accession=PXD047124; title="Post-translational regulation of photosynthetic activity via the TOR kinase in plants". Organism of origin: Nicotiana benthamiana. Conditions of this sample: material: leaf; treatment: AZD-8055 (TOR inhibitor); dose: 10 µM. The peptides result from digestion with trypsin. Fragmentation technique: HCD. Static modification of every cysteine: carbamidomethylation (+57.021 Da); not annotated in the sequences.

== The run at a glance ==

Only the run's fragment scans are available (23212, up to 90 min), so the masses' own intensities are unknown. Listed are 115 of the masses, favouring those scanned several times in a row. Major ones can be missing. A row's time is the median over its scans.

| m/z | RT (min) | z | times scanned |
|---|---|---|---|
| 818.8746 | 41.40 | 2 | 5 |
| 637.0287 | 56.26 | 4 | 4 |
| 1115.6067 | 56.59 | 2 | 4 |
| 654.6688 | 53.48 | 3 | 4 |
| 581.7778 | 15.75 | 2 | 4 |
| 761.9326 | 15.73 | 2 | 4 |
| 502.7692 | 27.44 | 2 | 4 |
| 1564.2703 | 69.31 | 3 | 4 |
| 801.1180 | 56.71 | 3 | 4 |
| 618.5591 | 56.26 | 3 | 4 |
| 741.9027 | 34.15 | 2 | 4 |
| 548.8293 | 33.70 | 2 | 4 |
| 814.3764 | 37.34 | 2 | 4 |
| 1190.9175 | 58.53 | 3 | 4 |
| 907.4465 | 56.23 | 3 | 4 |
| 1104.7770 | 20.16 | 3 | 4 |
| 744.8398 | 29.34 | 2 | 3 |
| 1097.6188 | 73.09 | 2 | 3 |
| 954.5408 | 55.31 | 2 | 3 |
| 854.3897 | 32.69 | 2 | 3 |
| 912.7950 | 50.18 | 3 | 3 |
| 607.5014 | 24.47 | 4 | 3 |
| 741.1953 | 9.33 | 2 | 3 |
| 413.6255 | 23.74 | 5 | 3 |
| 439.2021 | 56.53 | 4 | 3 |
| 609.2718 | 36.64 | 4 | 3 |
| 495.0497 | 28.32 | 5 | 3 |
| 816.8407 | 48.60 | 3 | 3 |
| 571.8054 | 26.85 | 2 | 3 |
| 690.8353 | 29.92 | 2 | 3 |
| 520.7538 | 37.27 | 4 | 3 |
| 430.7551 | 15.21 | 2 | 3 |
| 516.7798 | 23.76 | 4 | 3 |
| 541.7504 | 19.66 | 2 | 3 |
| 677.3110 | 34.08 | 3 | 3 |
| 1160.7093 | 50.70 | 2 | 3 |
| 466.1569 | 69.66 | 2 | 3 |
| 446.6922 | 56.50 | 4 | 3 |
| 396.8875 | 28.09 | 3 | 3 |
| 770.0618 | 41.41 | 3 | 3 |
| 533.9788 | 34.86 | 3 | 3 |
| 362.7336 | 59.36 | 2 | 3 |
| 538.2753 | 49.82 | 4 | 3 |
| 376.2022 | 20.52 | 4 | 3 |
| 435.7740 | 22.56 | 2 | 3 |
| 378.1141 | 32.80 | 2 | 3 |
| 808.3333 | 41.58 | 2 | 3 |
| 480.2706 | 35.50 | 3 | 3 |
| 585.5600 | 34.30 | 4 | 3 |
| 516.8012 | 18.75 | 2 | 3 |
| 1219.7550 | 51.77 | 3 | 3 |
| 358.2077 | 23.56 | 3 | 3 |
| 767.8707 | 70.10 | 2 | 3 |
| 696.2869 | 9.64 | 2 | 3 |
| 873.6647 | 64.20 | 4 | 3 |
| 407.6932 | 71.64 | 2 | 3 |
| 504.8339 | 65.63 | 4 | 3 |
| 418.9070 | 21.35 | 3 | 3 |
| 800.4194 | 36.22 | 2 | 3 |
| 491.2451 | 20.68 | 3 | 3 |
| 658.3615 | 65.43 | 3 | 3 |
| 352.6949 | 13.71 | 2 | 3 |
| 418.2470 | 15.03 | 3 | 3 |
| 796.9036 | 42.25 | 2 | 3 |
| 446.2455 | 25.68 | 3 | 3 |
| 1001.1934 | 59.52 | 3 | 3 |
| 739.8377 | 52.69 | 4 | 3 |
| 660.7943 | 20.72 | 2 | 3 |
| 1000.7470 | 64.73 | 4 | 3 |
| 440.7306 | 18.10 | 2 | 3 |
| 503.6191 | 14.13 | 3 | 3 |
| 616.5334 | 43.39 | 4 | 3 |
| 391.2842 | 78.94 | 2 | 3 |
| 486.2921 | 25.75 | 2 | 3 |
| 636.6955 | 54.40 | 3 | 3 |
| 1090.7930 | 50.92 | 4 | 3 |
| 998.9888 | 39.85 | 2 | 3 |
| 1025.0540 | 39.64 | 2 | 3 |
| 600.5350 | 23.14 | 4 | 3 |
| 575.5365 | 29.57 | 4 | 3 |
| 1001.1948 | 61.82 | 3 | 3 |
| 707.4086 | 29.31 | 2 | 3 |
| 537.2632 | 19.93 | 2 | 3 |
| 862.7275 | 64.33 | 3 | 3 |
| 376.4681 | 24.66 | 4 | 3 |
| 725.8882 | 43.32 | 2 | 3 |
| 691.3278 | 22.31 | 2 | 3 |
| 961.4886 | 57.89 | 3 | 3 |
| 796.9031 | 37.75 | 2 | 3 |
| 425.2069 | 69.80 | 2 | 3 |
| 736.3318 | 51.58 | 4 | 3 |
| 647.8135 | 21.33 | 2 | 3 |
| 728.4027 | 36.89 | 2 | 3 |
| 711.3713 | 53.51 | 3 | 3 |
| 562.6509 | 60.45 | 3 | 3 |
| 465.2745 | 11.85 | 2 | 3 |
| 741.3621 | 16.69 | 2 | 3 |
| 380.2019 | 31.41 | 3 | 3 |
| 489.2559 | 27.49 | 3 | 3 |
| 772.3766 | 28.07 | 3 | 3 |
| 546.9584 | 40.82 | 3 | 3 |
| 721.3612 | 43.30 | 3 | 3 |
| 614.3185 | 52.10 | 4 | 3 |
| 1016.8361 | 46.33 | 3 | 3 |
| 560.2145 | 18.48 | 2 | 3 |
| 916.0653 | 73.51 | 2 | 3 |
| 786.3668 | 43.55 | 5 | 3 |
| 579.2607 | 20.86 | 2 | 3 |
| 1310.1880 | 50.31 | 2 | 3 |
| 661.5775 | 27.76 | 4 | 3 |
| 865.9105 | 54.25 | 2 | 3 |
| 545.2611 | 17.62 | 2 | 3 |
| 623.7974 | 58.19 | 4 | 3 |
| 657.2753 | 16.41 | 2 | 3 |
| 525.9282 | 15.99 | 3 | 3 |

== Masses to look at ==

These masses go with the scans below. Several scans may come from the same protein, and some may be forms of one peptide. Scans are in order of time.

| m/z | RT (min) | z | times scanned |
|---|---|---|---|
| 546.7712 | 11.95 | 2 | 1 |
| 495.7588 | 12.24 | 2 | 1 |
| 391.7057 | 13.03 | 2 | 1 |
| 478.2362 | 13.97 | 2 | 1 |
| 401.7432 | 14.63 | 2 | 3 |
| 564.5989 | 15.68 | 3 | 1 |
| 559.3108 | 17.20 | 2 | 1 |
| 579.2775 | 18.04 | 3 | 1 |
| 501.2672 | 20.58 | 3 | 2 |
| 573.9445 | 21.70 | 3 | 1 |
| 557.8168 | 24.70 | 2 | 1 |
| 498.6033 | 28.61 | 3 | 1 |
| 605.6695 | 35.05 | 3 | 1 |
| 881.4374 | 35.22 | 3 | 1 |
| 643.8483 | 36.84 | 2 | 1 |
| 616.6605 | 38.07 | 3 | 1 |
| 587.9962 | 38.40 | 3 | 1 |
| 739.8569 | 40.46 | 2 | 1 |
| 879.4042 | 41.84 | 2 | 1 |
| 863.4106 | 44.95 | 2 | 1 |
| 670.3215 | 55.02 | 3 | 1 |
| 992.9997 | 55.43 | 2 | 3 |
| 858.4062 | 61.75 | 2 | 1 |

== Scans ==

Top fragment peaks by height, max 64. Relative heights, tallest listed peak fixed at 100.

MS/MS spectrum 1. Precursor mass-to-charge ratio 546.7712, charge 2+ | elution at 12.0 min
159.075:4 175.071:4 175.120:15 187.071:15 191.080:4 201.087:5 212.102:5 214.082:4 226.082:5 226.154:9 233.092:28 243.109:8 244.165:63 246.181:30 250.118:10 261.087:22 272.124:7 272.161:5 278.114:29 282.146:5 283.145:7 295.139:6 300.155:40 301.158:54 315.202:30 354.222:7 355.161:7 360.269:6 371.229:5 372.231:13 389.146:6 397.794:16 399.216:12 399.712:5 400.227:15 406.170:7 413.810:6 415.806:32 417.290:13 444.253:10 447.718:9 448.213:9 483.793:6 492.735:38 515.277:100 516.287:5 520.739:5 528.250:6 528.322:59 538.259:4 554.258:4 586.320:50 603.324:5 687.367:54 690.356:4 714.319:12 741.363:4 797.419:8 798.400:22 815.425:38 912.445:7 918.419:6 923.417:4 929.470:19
ID: YNQTAAEAPK
Confidence in the match: 0.99
From: Uncharacterized protein LOC104245497 (LOC104245497, A0A1U7YJK2, Nicotiana sylvestris)
Ion assignments: 201.087 internal AE, 226.154 y2-H2O, 243.109 internal NQ, 244.165 y2, 250.118 a2, 261.087 b2-NH3, 272.124 internal AAE, 278.114 b2, 315.202 y3, 389.146 b3-NH3, 399.216 y8-H2O^2, 406.170 b3, 515.277 y5, 538.259 prec-NH3^2, 586.320 y6, 687.367 y7, 797.419 y8-H2O, 798.400 y8-NH3, 815.425 y8, 912.445 y9-NH3, 929.470 y9

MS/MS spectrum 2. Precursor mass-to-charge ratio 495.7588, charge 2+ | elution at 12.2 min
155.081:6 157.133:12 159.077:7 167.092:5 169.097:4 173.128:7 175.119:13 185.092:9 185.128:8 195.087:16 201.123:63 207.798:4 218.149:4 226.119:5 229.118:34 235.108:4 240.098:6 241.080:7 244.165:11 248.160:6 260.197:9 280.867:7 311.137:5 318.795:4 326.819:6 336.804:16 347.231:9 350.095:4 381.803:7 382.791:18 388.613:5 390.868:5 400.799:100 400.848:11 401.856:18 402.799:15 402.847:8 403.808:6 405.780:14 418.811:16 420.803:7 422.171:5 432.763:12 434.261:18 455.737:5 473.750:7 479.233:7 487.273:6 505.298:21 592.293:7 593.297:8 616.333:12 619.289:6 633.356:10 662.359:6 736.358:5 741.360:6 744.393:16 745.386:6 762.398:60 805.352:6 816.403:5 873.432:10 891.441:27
ID: VEEQASSLK
Confidence in the match: 0.99
From: Protein CMSS1 (LOC107797834, A0A1S4AI04, Nicotiana tabacum)
Ion assignments: 201.123 a2, 229.118 b2, 260.197 y2, 347.231 y3, 434.261 y4, 505.298 y5, 616.333 y6-NH3, 633.356 y6, 744.393 y7-H2O, 762.398 y7, 873.432 y8-H2O, 891.441 y8

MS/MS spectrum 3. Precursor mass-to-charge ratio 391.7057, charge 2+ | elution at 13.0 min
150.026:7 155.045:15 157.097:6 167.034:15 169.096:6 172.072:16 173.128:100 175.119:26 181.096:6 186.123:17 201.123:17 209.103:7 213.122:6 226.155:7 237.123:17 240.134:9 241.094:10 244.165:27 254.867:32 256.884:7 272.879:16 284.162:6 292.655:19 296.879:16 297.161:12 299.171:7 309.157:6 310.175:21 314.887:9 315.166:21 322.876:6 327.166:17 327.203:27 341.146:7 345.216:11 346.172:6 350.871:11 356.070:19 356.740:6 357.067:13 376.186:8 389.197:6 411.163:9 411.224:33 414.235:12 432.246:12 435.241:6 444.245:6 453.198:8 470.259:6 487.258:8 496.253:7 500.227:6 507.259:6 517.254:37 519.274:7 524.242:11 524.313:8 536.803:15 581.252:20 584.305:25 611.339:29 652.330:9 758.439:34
ID: GNSLTYK
Confidence in the match: 0.65
Other contenders: something else - 0.35
From: Alpha-xylosidase 1-like (LOC104245254, A0A1U7YB13, Nicotiana sylvestris), if the peptide is right
Ion assignments: 155.045 b2-NH3, 172.072 b2, 241.094 b3-H2O, 310.175 y2, 411.224 y3, 524.313 y4, 611.339 y5

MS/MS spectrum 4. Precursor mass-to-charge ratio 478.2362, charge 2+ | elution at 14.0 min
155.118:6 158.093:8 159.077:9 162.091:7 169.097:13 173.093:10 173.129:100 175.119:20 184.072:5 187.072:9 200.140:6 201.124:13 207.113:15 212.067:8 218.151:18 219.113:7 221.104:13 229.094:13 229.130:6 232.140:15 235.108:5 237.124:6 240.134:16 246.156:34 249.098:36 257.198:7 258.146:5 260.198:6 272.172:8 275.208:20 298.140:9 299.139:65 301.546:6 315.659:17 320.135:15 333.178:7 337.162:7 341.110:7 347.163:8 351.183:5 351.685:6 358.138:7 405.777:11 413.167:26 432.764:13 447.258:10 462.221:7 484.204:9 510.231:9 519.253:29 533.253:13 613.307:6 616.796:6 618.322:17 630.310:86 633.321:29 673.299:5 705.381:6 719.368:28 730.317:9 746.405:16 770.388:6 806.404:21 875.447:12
ID: FSTVTNER picked at isotope +2
Confidence in the match: 0.90
From: a variant or close relative of Catalase (cat1, L0SS91, Nicotiana tabacum)
Ion assignments: 158.093 y1-NH3, 175.119 y1, 207.113 a2, 235.108 b2, 351.183 y6-H2O^2, 351.685 y6-H2O^2 iso1, 519.253 y4, 618.322 y5, 719.368 y6, 806.404 y7

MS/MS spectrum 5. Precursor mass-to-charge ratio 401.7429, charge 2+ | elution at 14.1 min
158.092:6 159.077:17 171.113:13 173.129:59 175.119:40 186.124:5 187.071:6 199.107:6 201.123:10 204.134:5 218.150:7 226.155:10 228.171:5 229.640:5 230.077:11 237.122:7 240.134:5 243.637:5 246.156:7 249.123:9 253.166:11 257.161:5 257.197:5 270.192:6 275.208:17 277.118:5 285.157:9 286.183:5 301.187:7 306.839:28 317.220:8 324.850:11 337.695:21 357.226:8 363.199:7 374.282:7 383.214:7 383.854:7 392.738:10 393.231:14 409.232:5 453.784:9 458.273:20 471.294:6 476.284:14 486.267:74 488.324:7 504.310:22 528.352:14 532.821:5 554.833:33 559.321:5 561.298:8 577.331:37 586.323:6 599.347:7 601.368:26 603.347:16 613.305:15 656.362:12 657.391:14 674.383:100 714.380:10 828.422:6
ID: KPTITSR
Confidence in the match: 0.80
Other contenders: something else - 0.20
From: Histone H2B (H2b, A2IBL2, Nicotiana benthamiana), if the peptide is right
Ion assignments: 158.092 y1-NH3, 175.119 y1, 226.155 b2, 229.640 y4-H2O^2, 337.695 y6^2, 363.199 y3, 392.738 prec-H2O^2, 393.231 prec-NH3^2, 458.273 y4-H2O, 476.284 y4, 559.321 y5-H2O, 577.331 y5, 674.383 y6

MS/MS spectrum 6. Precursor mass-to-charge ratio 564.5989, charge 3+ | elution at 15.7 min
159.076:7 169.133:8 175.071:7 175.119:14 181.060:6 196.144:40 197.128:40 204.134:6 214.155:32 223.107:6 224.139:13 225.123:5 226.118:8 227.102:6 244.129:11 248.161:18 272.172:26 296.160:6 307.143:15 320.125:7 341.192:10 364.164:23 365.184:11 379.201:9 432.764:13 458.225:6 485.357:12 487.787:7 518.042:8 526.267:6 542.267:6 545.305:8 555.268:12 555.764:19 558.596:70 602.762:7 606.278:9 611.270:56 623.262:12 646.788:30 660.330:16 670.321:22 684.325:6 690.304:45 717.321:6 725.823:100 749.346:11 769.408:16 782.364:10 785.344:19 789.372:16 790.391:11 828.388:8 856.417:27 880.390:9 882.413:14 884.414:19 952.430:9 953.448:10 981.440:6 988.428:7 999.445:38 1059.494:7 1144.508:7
ID: QIASAPRTEDCVGCK
Confidence in the match: 0.99
From: Photosystem I iron-sulfur center (psaC, Q3C1Q3, Nicotiana sylvestris)
Ion assignments: 159.076 internal AS, 214.155 a2, 224.139 b2-H2O, 225.123 b2-NH3, 296.160 b3-NH3, 307.143 y2, 364.164 y3, 558.596 prec-H2O^3, 602.762 y10-NH3^2, 606.278 b11-H2O^2, 611.270 y10^2, 623.262 y5, 646.788 y11^2, 684.325 b13-H2O^2, 690.304 y12^2, 725.823 y13^2, 782.364 y14^2
Likely co-fragmented peptide: KDVDGAYMTK (2+, m/z 564.28): 244.129 b2, 248.161 y2, 379.201 y3, 458.225 b4, 542.267 y4, 670.321 y6, 749.346 b7, 785.344 y7, 880.390 b8, 884.414 y8, 999.445 y9

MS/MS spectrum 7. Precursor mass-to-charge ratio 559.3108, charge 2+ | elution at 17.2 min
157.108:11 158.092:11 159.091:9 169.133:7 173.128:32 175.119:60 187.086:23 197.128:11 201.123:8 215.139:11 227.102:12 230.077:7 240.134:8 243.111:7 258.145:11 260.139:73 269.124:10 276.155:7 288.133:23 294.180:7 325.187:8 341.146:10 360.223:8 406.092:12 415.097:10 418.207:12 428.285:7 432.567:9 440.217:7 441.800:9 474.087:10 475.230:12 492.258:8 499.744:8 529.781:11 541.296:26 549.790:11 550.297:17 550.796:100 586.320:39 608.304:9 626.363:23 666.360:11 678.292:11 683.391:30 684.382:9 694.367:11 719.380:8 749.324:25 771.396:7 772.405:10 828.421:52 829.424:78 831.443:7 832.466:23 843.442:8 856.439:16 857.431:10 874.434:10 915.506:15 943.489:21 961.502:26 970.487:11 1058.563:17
ID: REIVQGPYR
Confidence in the match: 0.99
From: Uncharacterized protein LOC104245497 (LOC104245497, A0A1U7YJK2, Nicotiana sylvestris)
Ion assignments: 157.108 y1-H2O, 158.092 y1-NH3, 175.119 y1, 269.124 b2-NH3, 418.207 y3-NH3, 475.230 y4-NH3, 492.258 y4, 550.297 prec-H2O^2, 550.796 prec-NH3^2, 626.363 b5, 666.360 b6-NH3, 683.391 b6, 719.380 y6, 832.466 y7, 915.506 a8, 943.489 b8, 961.502 y8

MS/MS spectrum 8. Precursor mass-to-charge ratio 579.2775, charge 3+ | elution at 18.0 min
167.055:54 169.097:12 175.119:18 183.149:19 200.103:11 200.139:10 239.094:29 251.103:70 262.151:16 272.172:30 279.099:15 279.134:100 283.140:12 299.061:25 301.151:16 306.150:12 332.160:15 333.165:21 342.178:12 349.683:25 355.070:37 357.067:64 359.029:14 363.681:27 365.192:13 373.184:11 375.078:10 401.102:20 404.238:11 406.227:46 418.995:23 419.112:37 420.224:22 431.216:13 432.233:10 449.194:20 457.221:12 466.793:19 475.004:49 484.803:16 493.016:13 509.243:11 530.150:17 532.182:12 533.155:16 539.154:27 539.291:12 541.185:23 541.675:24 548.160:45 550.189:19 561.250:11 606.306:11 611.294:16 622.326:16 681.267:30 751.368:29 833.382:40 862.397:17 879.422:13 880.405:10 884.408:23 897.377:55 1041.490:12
ID: HAEKYPIPSTM[+15.9949]CTGK
Confidence in the match: 0.60
Other contenders: something else - 0.40
From: Catalase (cat1, L0SS91, Nicotiana tabacum), if the peptide is right
Ion assignments: 306.150 b5-H2O^2, 363.681 b6^2, 420.224 b7^2, 449.194 y8^2, 611.294 b5-H2O, 833.382 y8-CH4SO, 897.377 y8

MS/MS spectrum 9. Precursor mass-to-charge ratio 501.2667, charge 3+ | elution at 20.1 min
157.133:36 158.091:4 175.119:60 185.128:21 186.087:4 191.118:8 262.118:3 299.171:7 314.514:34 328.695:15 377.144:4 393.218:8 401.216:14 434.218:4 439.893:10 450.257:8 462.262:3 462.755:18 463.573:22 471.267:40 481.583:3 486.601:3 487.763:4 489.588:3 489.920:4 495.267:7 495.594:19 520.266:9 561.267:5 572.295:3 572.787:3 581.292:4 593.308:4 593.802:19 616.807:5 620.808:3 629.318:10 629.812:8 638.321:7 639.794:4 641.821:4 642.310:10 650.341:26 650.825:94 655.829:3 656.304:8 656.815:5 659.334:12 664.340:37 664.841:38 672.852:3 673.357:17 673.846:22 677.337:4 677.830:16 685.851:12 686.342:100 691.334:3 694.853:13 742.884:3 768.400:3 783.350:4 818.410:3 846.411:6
ID: LANFDRERVPER
Confidence in the match: 0.99
From: Catalase (cat1, L0SS91, Nicotiana tabacum)
Ion assignments: 157.133 a2, 158.091 y1-NH3, 175.119 y1, 185.128 b2, 186.087 internal AN, 262.118 internal NF, 299.171 b3, 328.695 y5^2, 377.144 internal NFD, 393.218 y6^2, 401.216 y3, 439.893 y10^3, 462.262 y7-H2O^2, 462.755 y7-NH3^2, 463.573 y11^3, 471.267 y7^2, 495.267 prec-H2O^3, 495.594 prec-NH3^3, 520.266 y8-NH3^2, 561.267 b5, 593.308 y9-H2O^2, 593.802 y9-NH3^2, 650.825 y10-NH3^2, 655.829 b11-NH3^2, 659.334 y10^2, 664.340 b11^2, 664.841 b11^2 iso1, 685.851 y11-H2O^2, 686.342 y11-NH3^2, 694.853 y11^2, 768.400 y6-NH3, 818.410 a7, 846.411 b7

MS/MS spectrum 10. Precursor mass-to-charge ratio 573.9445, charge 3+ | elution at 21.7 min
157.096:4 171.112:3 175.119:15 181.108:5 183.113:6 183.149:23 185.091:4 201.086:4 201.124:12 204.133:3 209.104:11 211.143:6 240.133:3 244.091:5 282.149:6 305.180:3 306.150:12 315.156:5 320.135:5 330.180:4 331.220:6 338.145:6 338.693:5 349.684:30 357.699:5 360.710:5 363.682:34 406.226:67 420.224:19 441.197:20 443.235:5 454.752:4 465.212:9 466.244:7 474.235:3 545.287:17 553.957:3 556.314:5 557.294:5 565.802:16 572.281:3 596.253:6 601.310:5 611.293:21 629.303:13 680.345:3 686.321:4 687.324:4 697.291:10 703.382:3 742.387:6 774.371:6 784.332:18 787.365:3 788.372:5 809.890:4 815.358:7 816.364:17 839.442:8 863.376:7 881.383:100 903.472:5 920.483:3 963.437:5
ID: HAEKYPIPSTMCTGK
Confidence in the match: 0.99
From: Catalase (cat1, L0SS91, Nicotiana tabacum)
Ion assignments: 157.096 internal PS-CO, 181.108 a2, 183.149 internal PI-CO, 185.091 internal PS, 201.086 internal AE, 204.133 y2, 209.104 b2, 211.143 internal PI, 305.180 y3, 306.150 b5-H2O^2, 315.156 b5^2, 320.135 b3-H2O, 338.145 b3, 363.682 b6^2, 420.224 b7^2, 441.197 y8^2, 465.212 y4, 466.244 b4, 596.253 y5, 601.310 a5, 611.293 b5-H2O, 629.303 b5, 784.332 y7, 787.365 b14^2, 839.442 b7, 863.376 y8-H2O, 881.383 y8

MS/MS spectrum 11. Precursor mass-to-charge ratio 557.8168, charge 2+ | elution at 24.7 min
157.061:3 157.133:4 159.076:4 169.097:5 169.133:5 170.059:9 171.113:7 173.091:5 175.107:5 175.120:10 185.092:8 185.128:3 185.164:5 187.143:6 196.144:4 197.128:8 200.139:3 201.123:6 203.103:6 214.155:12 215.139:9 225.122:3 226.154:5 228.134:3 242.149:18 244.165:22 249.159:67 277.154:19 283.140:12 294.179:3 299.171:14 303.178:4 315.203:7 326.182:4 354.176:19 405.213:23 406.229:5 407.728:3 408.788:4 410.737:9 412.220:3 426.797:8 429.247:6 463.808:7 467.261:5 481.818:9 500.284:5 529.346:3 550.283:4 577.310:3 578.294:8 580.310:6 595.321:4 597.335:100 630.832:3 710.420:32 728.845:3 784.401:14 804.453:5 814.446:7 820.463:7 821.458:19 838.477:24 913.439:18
ID: YLQLPANAPK
Confidence in the match: 0.99
From: Catalase (cat1, L0SS91, Nicotiana tabacum)
Ion assignments: 169.097 internal PA, 214.155 internal LQ-CO, 226.154 y2-H2O, 242.149 internal LQ, 244.165 y2, 249.159 a2, 277.154 b2, 283.140 internal PAN, 299.171 y6^2, 315.203 y3, 354.176 internal PANA, 405.213 b3, 412.220 y4-NH3, 429.247 y4, 500.284 y5, 580.310 y6-NH3, 597.335 y6, 710.420 y7, 821.458 y8-NH3, 838.477 y8

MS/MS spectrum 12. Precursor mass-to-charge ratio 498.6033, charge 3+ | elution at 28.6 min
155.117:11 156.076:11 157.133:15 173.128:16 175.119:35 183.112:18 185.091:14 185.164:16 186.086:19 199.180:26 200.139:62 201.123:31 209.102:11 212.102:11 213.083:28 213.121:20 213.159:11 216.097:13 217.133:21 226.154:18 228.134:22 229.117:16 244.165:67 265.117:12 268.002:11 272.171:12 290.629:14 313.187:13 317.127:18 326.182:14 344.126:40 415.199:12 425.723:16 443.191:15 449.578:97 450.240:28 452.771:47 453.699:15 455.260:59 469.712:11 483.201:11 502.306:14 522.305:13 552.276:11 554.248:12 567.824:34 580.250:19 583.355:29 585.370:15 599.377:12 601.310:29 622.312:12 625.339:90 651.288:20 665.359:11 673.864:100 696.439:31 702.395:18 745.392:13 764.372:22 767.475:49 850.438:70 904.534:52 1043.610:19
ID: FPDMVHALKPNPK
Confidence in the match: 0.99
From: Catalase (cat1, L0SS91, Nicotiana tabacum)
Ion assignments: 217.133 a2, 226.154 y2-H2O, 228.134 y4^2, 244.165 y2, 344.126 internal PDM, 443.191 internal PDMV, 449.578 y12^3, 452.771 y8^2, 455.260 y4, 483.201 internal DMVH, 502.306 y9^2, 567.824 y10^2, 580.250 internal PDMVH, 583.355 y5, 625.339 y11^2, 651.288 internal PDMVHA, 673.864 y12^2, 696.439 y6, 767.475 y7, 904.534 y8

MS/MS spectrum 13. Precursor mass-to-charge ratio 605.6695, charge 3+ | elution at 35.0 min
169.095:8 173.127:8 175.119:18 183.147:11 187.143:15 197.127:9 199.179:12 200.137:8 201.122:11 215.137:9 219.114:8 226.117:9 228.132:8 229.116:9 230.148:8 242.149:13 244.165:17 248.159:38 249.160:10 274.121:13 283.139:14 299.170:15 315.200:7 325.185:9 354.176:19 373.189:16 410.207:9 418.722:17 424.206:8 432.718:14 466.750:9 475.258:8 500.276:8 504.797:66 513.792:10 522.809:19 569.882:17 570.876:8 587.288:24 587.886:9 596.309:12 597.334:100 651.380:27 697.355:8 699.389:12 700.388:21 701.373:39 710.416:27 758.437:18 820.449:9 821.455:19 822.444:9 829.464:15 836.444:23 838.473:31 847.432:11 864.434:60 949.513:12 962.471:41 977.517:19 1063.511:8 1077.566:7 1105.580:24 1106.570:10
Compared with scan 11, this peptide measures about 700.37 Da heavier. Shared peaks include that scan's y2, y3, y5, y6, y6^2, y7 and y8. Moved by the same mass: scan 11's b2 to 977.517 (b8 here), b3 to 1105.580 (b9 here).
ID: YRLGPNYLQLPANAPK
Confidence in the match: 0.99
From: Catalase (cat1, L0SS91, Nicotiana tabacum)
Ion assignments: 244.165 y2, 283.139 internal PAN, 299.170 y6^2, 315.200 y3, 354.176 internal PANA, 424.206 b7-NH3^2, 432.718 b7^2, 500.276 y5, 597.334 y6, 701.373 b6, 710.416 y7, 821.455 y8-NH3, 836.444 a7, 838.473 y8, 864.434 b7, 977.517 b8, 1105.580 b9

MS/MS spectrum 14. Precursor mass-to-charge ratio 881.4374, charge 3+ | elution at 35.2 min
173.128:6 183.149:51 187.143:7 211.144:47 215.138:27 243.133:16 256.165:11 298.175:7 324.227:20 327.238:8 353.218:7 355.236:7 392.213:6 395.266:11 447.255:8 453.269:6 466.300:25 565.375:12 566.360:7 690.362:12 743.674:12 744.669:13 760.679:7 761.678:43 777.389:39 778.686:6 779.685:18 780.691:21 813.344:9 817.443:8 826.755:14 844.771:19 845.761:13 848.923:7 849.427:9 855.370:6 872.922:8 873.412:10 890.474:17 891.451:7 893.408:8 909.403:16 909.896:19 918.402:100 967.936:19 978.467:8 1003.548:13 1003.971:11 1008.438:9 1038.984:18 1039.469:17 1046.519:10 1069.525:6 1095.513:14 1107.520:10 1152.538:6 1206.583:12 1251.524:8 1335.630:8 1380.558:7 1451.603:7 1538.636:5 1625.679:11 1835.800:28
ID: LEPIIAAVPLSSAENEDSYNHSSAK
Confidence in the match: 0.99
From: AT-hook motif nuclear-localized protein (LOC104229754, A0A1U7WTX4, Nicotiana sylvestris)
Ion assignments: 215.138 a2, 243.133 b2, 256.165 internal IAA, 298.175 internal PLS, 324.227 internal PII, 392.213 y4, 395.266 internal PIIA, 453.269 b4, 466.300 internal PIIAA, 566.360 b5, 813.344 y15^2, 893.408 y8, 909.403 y17-H2O^2, 909.896 y17-NH3^2, 918.402 y17^2, 967.936 y18^2, 1008.438 y9, 1038.984 y20^2, 1095.513 y21^2, 1251.524 y11, 1380.558 y12, 1451.603 y13, 1538.636 y14, 1625.679 y15, 1835.800 y17

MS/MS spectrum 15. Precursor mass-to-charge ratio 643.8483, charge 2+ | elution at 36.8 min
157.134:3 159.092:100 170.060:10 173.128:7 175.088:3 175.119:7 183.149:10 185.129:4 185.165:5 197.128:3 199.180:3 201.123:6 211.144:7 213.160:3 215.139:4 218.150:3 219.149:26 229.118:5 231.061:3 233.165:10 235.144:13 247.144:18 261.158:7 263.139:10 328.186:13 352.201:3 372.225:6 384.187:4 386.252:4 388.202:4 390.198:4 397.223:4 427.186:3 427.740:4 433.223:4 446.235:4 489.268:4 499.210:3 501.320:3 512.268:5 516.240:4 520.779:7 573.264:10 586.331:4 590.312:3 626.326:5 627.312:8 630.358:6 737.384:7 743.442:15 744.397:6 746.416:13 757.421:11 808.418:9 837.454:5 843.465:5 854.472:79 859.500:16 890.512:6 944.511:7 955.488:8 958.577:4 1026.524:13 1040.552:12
ID: VFWPLPTNANK
Confidence in the match: 0.99
From: Uncharacterized protein LOC104245497 (LOC104245497, A0A1U7YJK2, Nicotiana sylvestris)
Ion assignments: 159.092 W immonium, 183.149 internal PL-CO, 211.144 internal PL, 219.149 a2, 247.144 b2, 261.158 y2, 384.187 internal PTNA, 397.223 internal WPL, 427.740 y8^2, 433.223 b3, 446.235 y4, 512.268 b4-H2O, 520.779 y9^2, 626.326 y6-H2O, 627.312 y6-NH3, 757.421 y7, 837.454 y8-NH3, 854.472 y8, 1040.552 y9

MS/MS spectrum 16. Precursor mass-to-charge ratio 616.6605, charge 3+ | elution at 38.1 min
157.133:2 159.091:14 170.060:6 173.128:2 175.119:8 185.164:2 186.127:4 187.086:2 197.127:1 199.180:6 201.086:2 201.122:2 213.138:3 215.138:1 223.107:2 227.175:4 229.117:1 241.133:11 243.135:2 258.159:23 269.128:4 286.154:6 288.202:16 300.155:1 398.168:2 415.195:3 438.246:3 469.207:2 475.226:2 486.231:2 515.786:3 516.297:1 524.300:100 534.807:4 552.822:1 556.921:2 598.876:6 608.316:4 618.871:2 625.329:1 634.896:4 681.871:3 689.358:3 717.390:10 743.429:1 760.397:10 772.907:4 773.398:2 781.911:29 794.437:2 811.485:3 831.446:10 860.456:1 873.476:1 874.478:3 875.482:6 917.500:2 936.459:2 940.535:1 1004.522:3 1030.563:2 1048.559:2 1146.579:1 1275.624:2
ID: WVEALSDPRITYEIR
Confidence in the match: 0.99
From: Catalase (cat1, L0SS91, Nicotiana tabacum)
Ion assignments: 159.091 W immonium, 173.128 internal LS-CO, 175.119 y1, 197.127 internal IT-H2O, 201.086 internal EA, 201.122 internal LS, 215.138 internal IT, 229.117 internal VE, 243.135 internal EI, 258.159 a2, 286.154 b2, 288.202 y2, 300.155 internal VEA, 415.195 b3, 486.231 b4, 515.786 y8-NH3^2, 524.300 y8^2, 625.329 y10^2, 681.871 y11^2, 717.390 y12^2, 760.397 internal PRITYE, 772.907 y13-H2O^2, 773.398 y13-NH3^2, 781.911 y13^2, 794.437 y6, 831.446 y14^2, 1030.563 y8-NH3

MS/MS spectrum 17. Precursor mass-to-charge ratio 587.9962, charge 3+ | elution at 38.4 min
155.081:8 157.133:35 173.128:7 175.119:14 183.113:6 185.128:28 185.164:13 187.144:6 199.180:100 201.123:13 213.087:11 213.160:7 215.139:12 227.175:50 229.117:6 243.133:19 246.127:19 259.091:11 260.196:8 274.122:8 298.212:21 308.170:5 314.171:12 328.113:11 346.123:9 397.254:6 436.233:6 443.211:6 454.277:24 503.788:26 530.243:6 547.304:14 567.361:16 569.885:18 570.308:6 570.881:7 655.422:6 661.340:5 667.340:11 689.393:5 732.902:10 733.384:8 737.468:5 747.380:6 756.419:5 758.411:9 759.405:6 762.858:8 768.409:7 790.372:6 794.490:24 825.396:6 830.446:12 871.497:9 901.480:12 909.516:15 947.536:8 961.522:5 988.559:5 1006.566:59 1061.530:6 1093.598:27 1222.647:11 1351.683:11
ID: LIAIEESPDGGLIGHLK
Confidence in the match: 0.99
From: Alpha-xylosidase 1-like (LOC104245254, A0A1U7YB13, Nicotiana sylvestris)
Ion assignments: 157.133 internal IA-CO, 185.128 internal IA, 199.180 a2, 213.087 internal PD, 215.139 internal IE-CO, 227.175 b2, 243.133 internal IE, 259.091 internal EE, 260.196 y2, 298.212 b3, 308.170 internal IGH, 314.171 internal AIE, 328.113 internal EES-H2O, 346.123 internal EES, 397.254 y3, 443.211 internal AIEE, 454.277 y4, 503.788 y10^2, 547.304 y11^2, 567.361 y5, 667.340 y13-H2O^2, 737.468 y7, 756.419 b7, 759.405 y15-H2O^2, 768.409 y15^2, 794.490 y8, 909.516 y9, 988.559 y10-H2O, 1006.566 y10, 1093.598 y11, 1222.647 y12, 1351.683 y13

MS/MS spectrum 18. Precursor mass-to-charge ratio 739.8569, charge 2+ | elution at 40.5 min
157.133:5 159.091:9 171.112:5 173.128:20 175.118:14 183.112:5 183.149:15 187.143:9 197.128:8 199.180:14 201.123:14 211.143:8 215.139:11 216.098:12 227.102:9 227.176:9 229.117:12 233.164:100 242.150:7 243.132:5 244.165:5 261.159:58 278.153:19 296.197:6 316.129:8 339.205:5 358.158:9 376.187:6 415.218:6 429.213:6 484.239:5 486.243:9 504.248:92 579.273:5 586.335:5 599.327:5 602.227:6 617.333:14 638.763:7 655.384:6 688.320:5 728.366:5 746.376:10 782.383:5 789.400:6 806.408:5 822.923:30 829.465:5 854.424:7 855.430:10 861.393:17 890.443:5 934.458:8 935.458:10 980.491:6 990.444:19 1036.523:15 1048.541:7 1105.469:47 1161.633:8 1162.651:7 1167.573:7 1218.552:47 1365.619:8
ID: LFLDEDELPEMK
Confidence in the match: 0.99
From: Alpha-xylosidase 1-like (LOC104245254, A0A1U7YB13, Nicotiana sylvestris)
Ion assignments: 183.149 internal LP-CO, 201.123 internal LD-CO, 211.143 internal LP, 215.139 internal EL-CO, 227.102 internal PE, 229.117 internal LD, 233.164 a2, 243.132 internal EL, 261.159 b2, 278.153 y2, 358.158 internal LDE, 376.187 internal FLD, 486.243 y4-H2O, 504.248 y4, 599.327 y5-H2O, 617.333 y5, 728.366 y6-H2O, 746.376 y6, 861.393 y7, 990.444 y8, 1105.469 y9, 1218.552 y10, 1365.619 y11

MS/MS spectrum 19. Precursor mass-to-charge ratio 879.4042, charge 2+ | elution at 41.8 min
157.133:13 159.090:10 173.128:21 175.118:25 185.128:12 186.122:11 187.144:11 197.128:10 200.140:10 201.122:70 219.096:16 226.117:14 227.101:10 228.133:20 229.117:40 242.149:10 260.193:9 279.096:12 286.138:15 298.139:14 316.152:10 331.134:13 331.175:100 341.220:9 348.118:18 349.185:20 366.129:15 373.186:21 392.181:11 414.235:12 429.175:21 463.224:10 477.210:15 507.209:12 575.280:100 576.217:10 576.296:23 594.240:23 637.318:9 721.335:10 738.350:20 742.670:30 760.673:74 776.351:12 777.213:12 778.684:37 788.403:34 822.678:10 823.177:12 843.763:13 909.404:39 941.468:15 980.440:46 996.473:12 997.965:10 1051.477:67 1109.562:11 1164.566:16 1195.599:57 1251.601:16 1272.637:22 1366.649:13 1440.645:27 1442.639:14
ID: DLYDSIAAGNYPEW[+15.9949]K
Confidence in the match: 0.75
Other contenders: something else - 0.25
From: Catalase (cat1, L0SS91, Nicotiana tabacum), if the peptide is right
Ion assignments: 159.090 W immonium, 201.122 a2, 229.117 b2, 298.139 internal DSI-H2O, 316.152 internal DSI, 331.175 y2-H2O, 348.118 internal YDS-H2O, 349.185 y2, 366.129 internal YDS, 392.181 b3, 429.175 internal PEW[+15.9949], 507.209 b4, 575.280 y4, 594.240 b5, 738.350 y5, 909.404 y7, 980.440 y8, 1051.477 y9, 1164.566 y10, 1251.601 y11, 1366.649 y12

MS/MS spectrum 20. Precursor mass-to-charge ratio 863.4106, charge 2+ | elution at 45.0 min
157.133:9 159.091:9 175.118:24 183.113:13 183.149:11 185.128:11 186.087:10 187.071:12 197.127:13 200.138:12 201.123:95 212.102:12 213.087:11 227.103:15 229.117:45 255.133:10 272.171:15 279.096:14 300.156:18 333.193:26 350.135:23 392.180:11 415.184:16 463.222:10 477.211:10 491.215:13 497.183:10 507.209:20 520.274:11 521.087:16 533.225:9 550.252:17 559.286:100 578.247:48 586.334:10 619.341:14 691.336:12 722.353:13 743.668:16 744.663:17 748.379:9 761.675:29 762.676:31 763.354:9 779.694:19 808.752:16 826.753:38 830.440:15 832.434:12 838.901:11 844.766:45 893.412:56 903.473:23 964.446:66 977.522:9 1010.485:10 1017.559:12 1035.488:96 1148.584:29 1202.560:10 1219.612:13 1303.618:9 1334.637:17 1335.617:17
ID: DLYDAIAAGNYPEWK
Confidence in the match: 0.99
From: a variant or close relative of Catalase (cat1, L0SS91, Nicotiana tabacum)
Ion assignments: 157.133 internal AI-CO, 159.091 W immonium, 185.128 internal AI, 187.071 internal DA, 201.123 a2, 227.103 internal PE, 229.117 b2, 279.096 internal YD, 300.156 internal DAI, 333.193 y2, 350.135 internal YDA, 392.180 b3, 463.222 internal LYDA, 507.209 b4, 550.252 a5, 559.286 y4, 578.247 b5, 691.336 b6, 722.353 y5, 893.412 y7, 964.446 y8, 1035.488 y9, 1148.584 y10, 1219.612 y11, 1334.637 y12

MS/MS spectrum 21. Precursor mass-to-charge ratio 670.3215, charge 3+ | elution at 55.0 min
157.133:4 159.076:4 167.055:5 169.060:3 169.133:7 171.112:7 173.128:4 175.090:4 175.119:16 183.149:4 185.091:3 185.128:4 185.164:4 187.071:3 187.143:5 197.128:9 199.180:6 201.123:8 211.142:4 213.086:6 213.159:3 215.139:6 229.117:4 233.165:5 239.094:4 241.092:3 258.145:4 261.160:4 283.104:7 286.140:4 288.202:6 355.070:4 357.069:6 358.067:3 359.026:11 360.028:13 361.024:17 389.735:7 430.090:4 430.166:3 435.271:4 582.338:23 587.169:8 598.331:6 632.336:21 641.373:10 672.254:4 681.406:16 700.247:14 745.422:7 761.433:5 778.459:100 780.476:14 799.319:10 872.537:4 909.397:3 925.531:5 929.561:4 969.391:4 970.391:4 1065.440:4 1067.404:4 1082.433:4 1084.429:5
ID: EGNFDLVGNNFPVFFIR plus an aluminium ion in place of three protons (+23.958 Da), site not determined
Confidence in the match: 0.90
From: Catalase (cat1, L0SS91, Nicotiana tabacum)
Ion assignments: 159.076 a2, 169.060 b2-H2O, 169.133 internal PV-CO, 175.119 y1, 185.164 internal LV-CO, 187.071 b2, 197.128 internal PV, 213.159 internal LV, 233.165 internal FI-CO, 261.160 internal FI, 283.104 b3-H2O, 288.202 y2, 389.735 y6^2, 430.166 b4-H2O, 435.271 y3, 582.338 y4, 587.169 b5, 672.254 a6, 681.406 y5, 700.247 b6, 761.433 y6-NH3, 778.459 y6, 799.319 b7, 925.531 y7, 970.391 b9, 1067.404 b10-NH3, 1084.429 b10

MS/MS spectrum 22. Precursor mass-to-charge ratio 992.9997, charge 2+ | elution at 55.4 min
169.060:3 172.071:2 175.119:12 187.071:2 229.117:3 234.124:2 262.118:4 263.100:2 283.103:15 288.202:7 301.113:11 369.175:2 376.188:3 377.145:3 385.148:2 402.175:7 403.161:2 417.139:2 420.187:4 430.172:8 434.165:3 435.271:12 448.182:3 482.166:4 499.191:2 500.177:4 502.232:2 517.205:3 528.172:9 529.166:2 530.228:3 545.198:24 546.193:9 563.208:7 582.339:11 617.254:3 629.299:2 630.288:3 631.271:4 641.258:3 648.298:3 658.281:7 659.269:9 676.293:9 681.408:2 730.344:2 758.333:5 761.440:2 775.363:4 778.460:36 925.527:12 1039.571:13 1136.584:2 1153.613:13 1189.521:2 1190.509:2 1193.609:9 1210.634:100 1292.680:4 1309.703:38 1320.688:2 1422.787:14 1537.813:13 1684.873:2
Compared with scan 21, this peptide measures about 23.96 Da lighter. Shared peaks include that scan's b2, y1, y2, y3, y4, y5, y6 and y7. Moved by the same mass: that scan's b5 to 563.208, b6 to 676.293, b7 to 775.363.
ID: EGNFDLVGNNFPVFFIR
Confidence in the match: 0.99
From: Catalase (cat1, L0SS91, Nicotiana tabacum)
Ion assignments: 169.060 b2-H2O, 172.071 internal GN, 175.119 y1, 187.071 b2, 229.117 internal DL, 234.124 internal NF-CO, 262.118 internal NF, 263.100 internal FD, 283.103 b3-H2O, 288.202 y2, 301.113 b3, 376.188 internal FDL, 377.145 internal NFD, 420.187 a4, 430.172 b4-H2O, 434.165 internal GNFD, 435.271 y3, 448.182 b4, 545.198 b5-H2O, 563.208 b5, 582.339 y4, 648.298 a6, 658.281 b6-H2O, 659.269 b6-NH3, 676.293 b6, 681.408 y5, 758.333 b7-NH3, 761.440 y6-NH3, 775.363 b7, 778.460 y6, 925.527 y7, 1039.571 y8, 1136.584 y9-NH3, 1153.613 y9, 1189.521 b11-H2O, 1190.509 b11-NH3, 1193.609 y10-NH3, 1210.634 y10, 1292.680 y11-NH3, 1309.703 y11, 1422.787 y12, 1537.813 y13, 1684.873 y14

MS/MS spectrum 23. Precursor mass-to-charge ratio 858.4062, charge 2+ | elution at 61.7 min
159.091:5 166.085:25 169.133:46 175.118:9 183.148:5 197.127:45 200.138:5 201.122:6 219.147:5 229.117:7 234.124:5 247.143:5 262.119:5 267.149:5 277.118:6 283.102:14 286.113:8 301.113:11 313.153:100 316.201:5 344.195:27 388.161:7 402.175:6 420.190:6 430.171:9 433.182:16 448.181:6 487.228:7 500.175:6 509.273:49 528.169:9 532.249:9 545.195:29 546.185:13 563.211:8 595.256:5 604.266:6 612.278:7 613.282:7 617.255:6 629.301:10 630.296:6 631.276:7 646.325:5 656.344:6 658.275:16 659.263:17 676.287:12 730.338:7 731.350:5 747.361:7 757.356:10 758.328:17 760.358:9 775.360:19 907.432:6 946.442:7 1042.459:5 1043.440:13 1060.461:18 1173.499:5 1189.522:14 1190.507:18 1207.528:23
Against scan 22, this peptide measures about 269.19 Da lighter. Recurring here: that scan's b3, b4, b5, b6 and b7. Shifted by that mass: that scan's y3 to 166.085 (y1 here), y4 to 313.153 (y2 here), y6 to 509.273 (y4 here), y7 to 656.344 (y5 here).
ID: EGNFDLVGNNFPVFF
Confidence in the match: 0.99
From: Catalase (cat1, L0SS91, Nicotiana tabacum)
Ion assignments: 166.085 y1, 169.133 internal PV-CO, 197.127 internal PV, 201.122 internal DL-CO, 219.147 internal VF-CO, 229.117 internal DL, 234.124 internal NF-CO, 247.143 internal VF, 262.119 internal NF, 283.102 b3-H2O, 286.113 internal GNN, 301.113 b3, 313.153 y2, 344.195 internal FPV, 430.171 b4-H2O, 433.182 internal GNNF, 448.181 b4, 509.273 y4, 545.195 b5-H2O, 546.185 b5-NH3, 563.211 b5, 656.344 y5, 658.275 b6-H2O, 659.263 b6-NH3, 676.287 b6, 747.361 a7, 757.356 b7-H2O, 758.328 b7-NH3, 775.360 b7, 1042.459 b10-H2O, 1043.440 b10-NH3, 1060.461 b10, 1189.522 b11-H2O, 1190.507 b11-NH3, 1207.528 b11

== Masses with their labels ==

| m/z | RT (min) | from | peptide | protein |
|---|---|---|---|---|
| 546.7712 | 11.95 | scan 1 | YNQTAAEAPK | Uncharacterized protein LOC104245497 (A0A1U7YJK2) |
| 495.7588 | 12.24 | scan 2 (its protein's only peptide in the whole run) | VEEQASSLK | Protein CMSS1 (A0A1S4AI04) (rests on one peptide) |
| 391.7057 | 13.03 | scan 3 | GNSLTYK (uncertain) | Alpha-xylosidase 1-like (A0A1U7YB13), if the peptide is right |
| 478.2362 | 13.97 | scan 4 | FSTVTNER picked at isotope +2 | a variant or close relative of cat1 |
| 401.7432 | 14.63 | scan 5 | KPTITSR (uncertain) | H2b, if the peptide is right |
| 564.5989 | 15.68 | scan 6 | QIASAPRTEDCVGCK | psaC |
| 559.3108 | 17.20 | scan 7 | REIVQGPYR | Uncharacterized protein LOC104245497 (A0A1U7YJK2) |
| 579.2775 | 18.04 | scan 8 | HAEKYPIPSTM[+15.9949]CTGK (uncertain) | cat1, if the peptide is right |
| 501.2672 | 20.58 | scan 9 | LANFDRERVPER | cat1 |
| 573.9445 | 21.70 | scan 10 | HAEKYPIPSTMCTGK | cat1 |
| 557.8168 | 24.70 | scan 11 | YLQLPANAPK | cat1 |
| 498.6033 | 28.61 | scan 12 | FPDMVHALKPNPK | cat1 |
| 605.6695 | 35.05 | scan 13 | YRLGPNYLQLPANAPK | cat1 |
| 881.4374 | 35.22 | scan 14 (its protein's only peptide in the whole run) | LEPIIAAVPLSSAENEDSYNHSSAK | AT-hook motif nuclear-localized protein (A0A1U7WTX4) (rests on one peptide) |
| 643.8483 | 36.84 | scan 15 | VFWPLPTNANK | Uncharacterized protein LOC104245497 (A0A1U7YJK2) |
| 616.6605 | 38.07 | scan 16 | WVEALSDPRITYEIR | cat1 |
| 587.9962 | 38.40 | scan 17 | LIAIEESPDGGLIGHLK | Alpha-xylosidase 1-like (A0A1U7YB13) |
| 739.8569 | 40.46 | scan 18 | LFLDEDELPEMK | Alpha-xylosidase 1-like (A0A1U7YB13) |
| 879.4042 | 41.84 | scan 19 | DLYDSIAAGNYPEW[+15.9949]K (uncertain) | cat1, if the peptide is right |
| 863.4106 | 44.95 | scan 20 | DLYDAIAAGNYPEWK | a variant or close relative of cat1 |
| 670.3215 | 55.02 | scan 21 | EGNFDLVGNNFPVFFIR with an aluminium ion in place of three protons (+23.958 Da); the site is not settled | cat1 |
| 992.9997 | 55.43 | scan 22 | EGNFDLVGNNFPVFFIR | cat1 |
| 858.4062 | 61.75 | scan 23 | EGNFDLVGNNFPVFF | cat1 |

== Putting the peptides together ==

- Scans 1, 7 and 15: 3 peptides of Uncharacterized protein LOC104245497 (LOC104245497, A0A1U7YJK2, Nicotiana sylvestris). These scans cover residues 119-128 and 221-240 of its 259 residues.
- Scans 4, 9, 10, 11, 12, 13, 16, 20, 21, 22 and 23: 10 peptides of Catalase (cat1, L0SS91, Nicotiana tabacum) or of its close relatives. Scans 8 and 19 may belong here too.
- Scans 17 and 18: 2 peptides of Alpha-xylosidase 1-like (LOC104245254, A0A1U7YB13, Nicotiana sylvestris). These scans cover residues 39-55 and 803-814 of its 931 residues. Scan 3 may belong here too.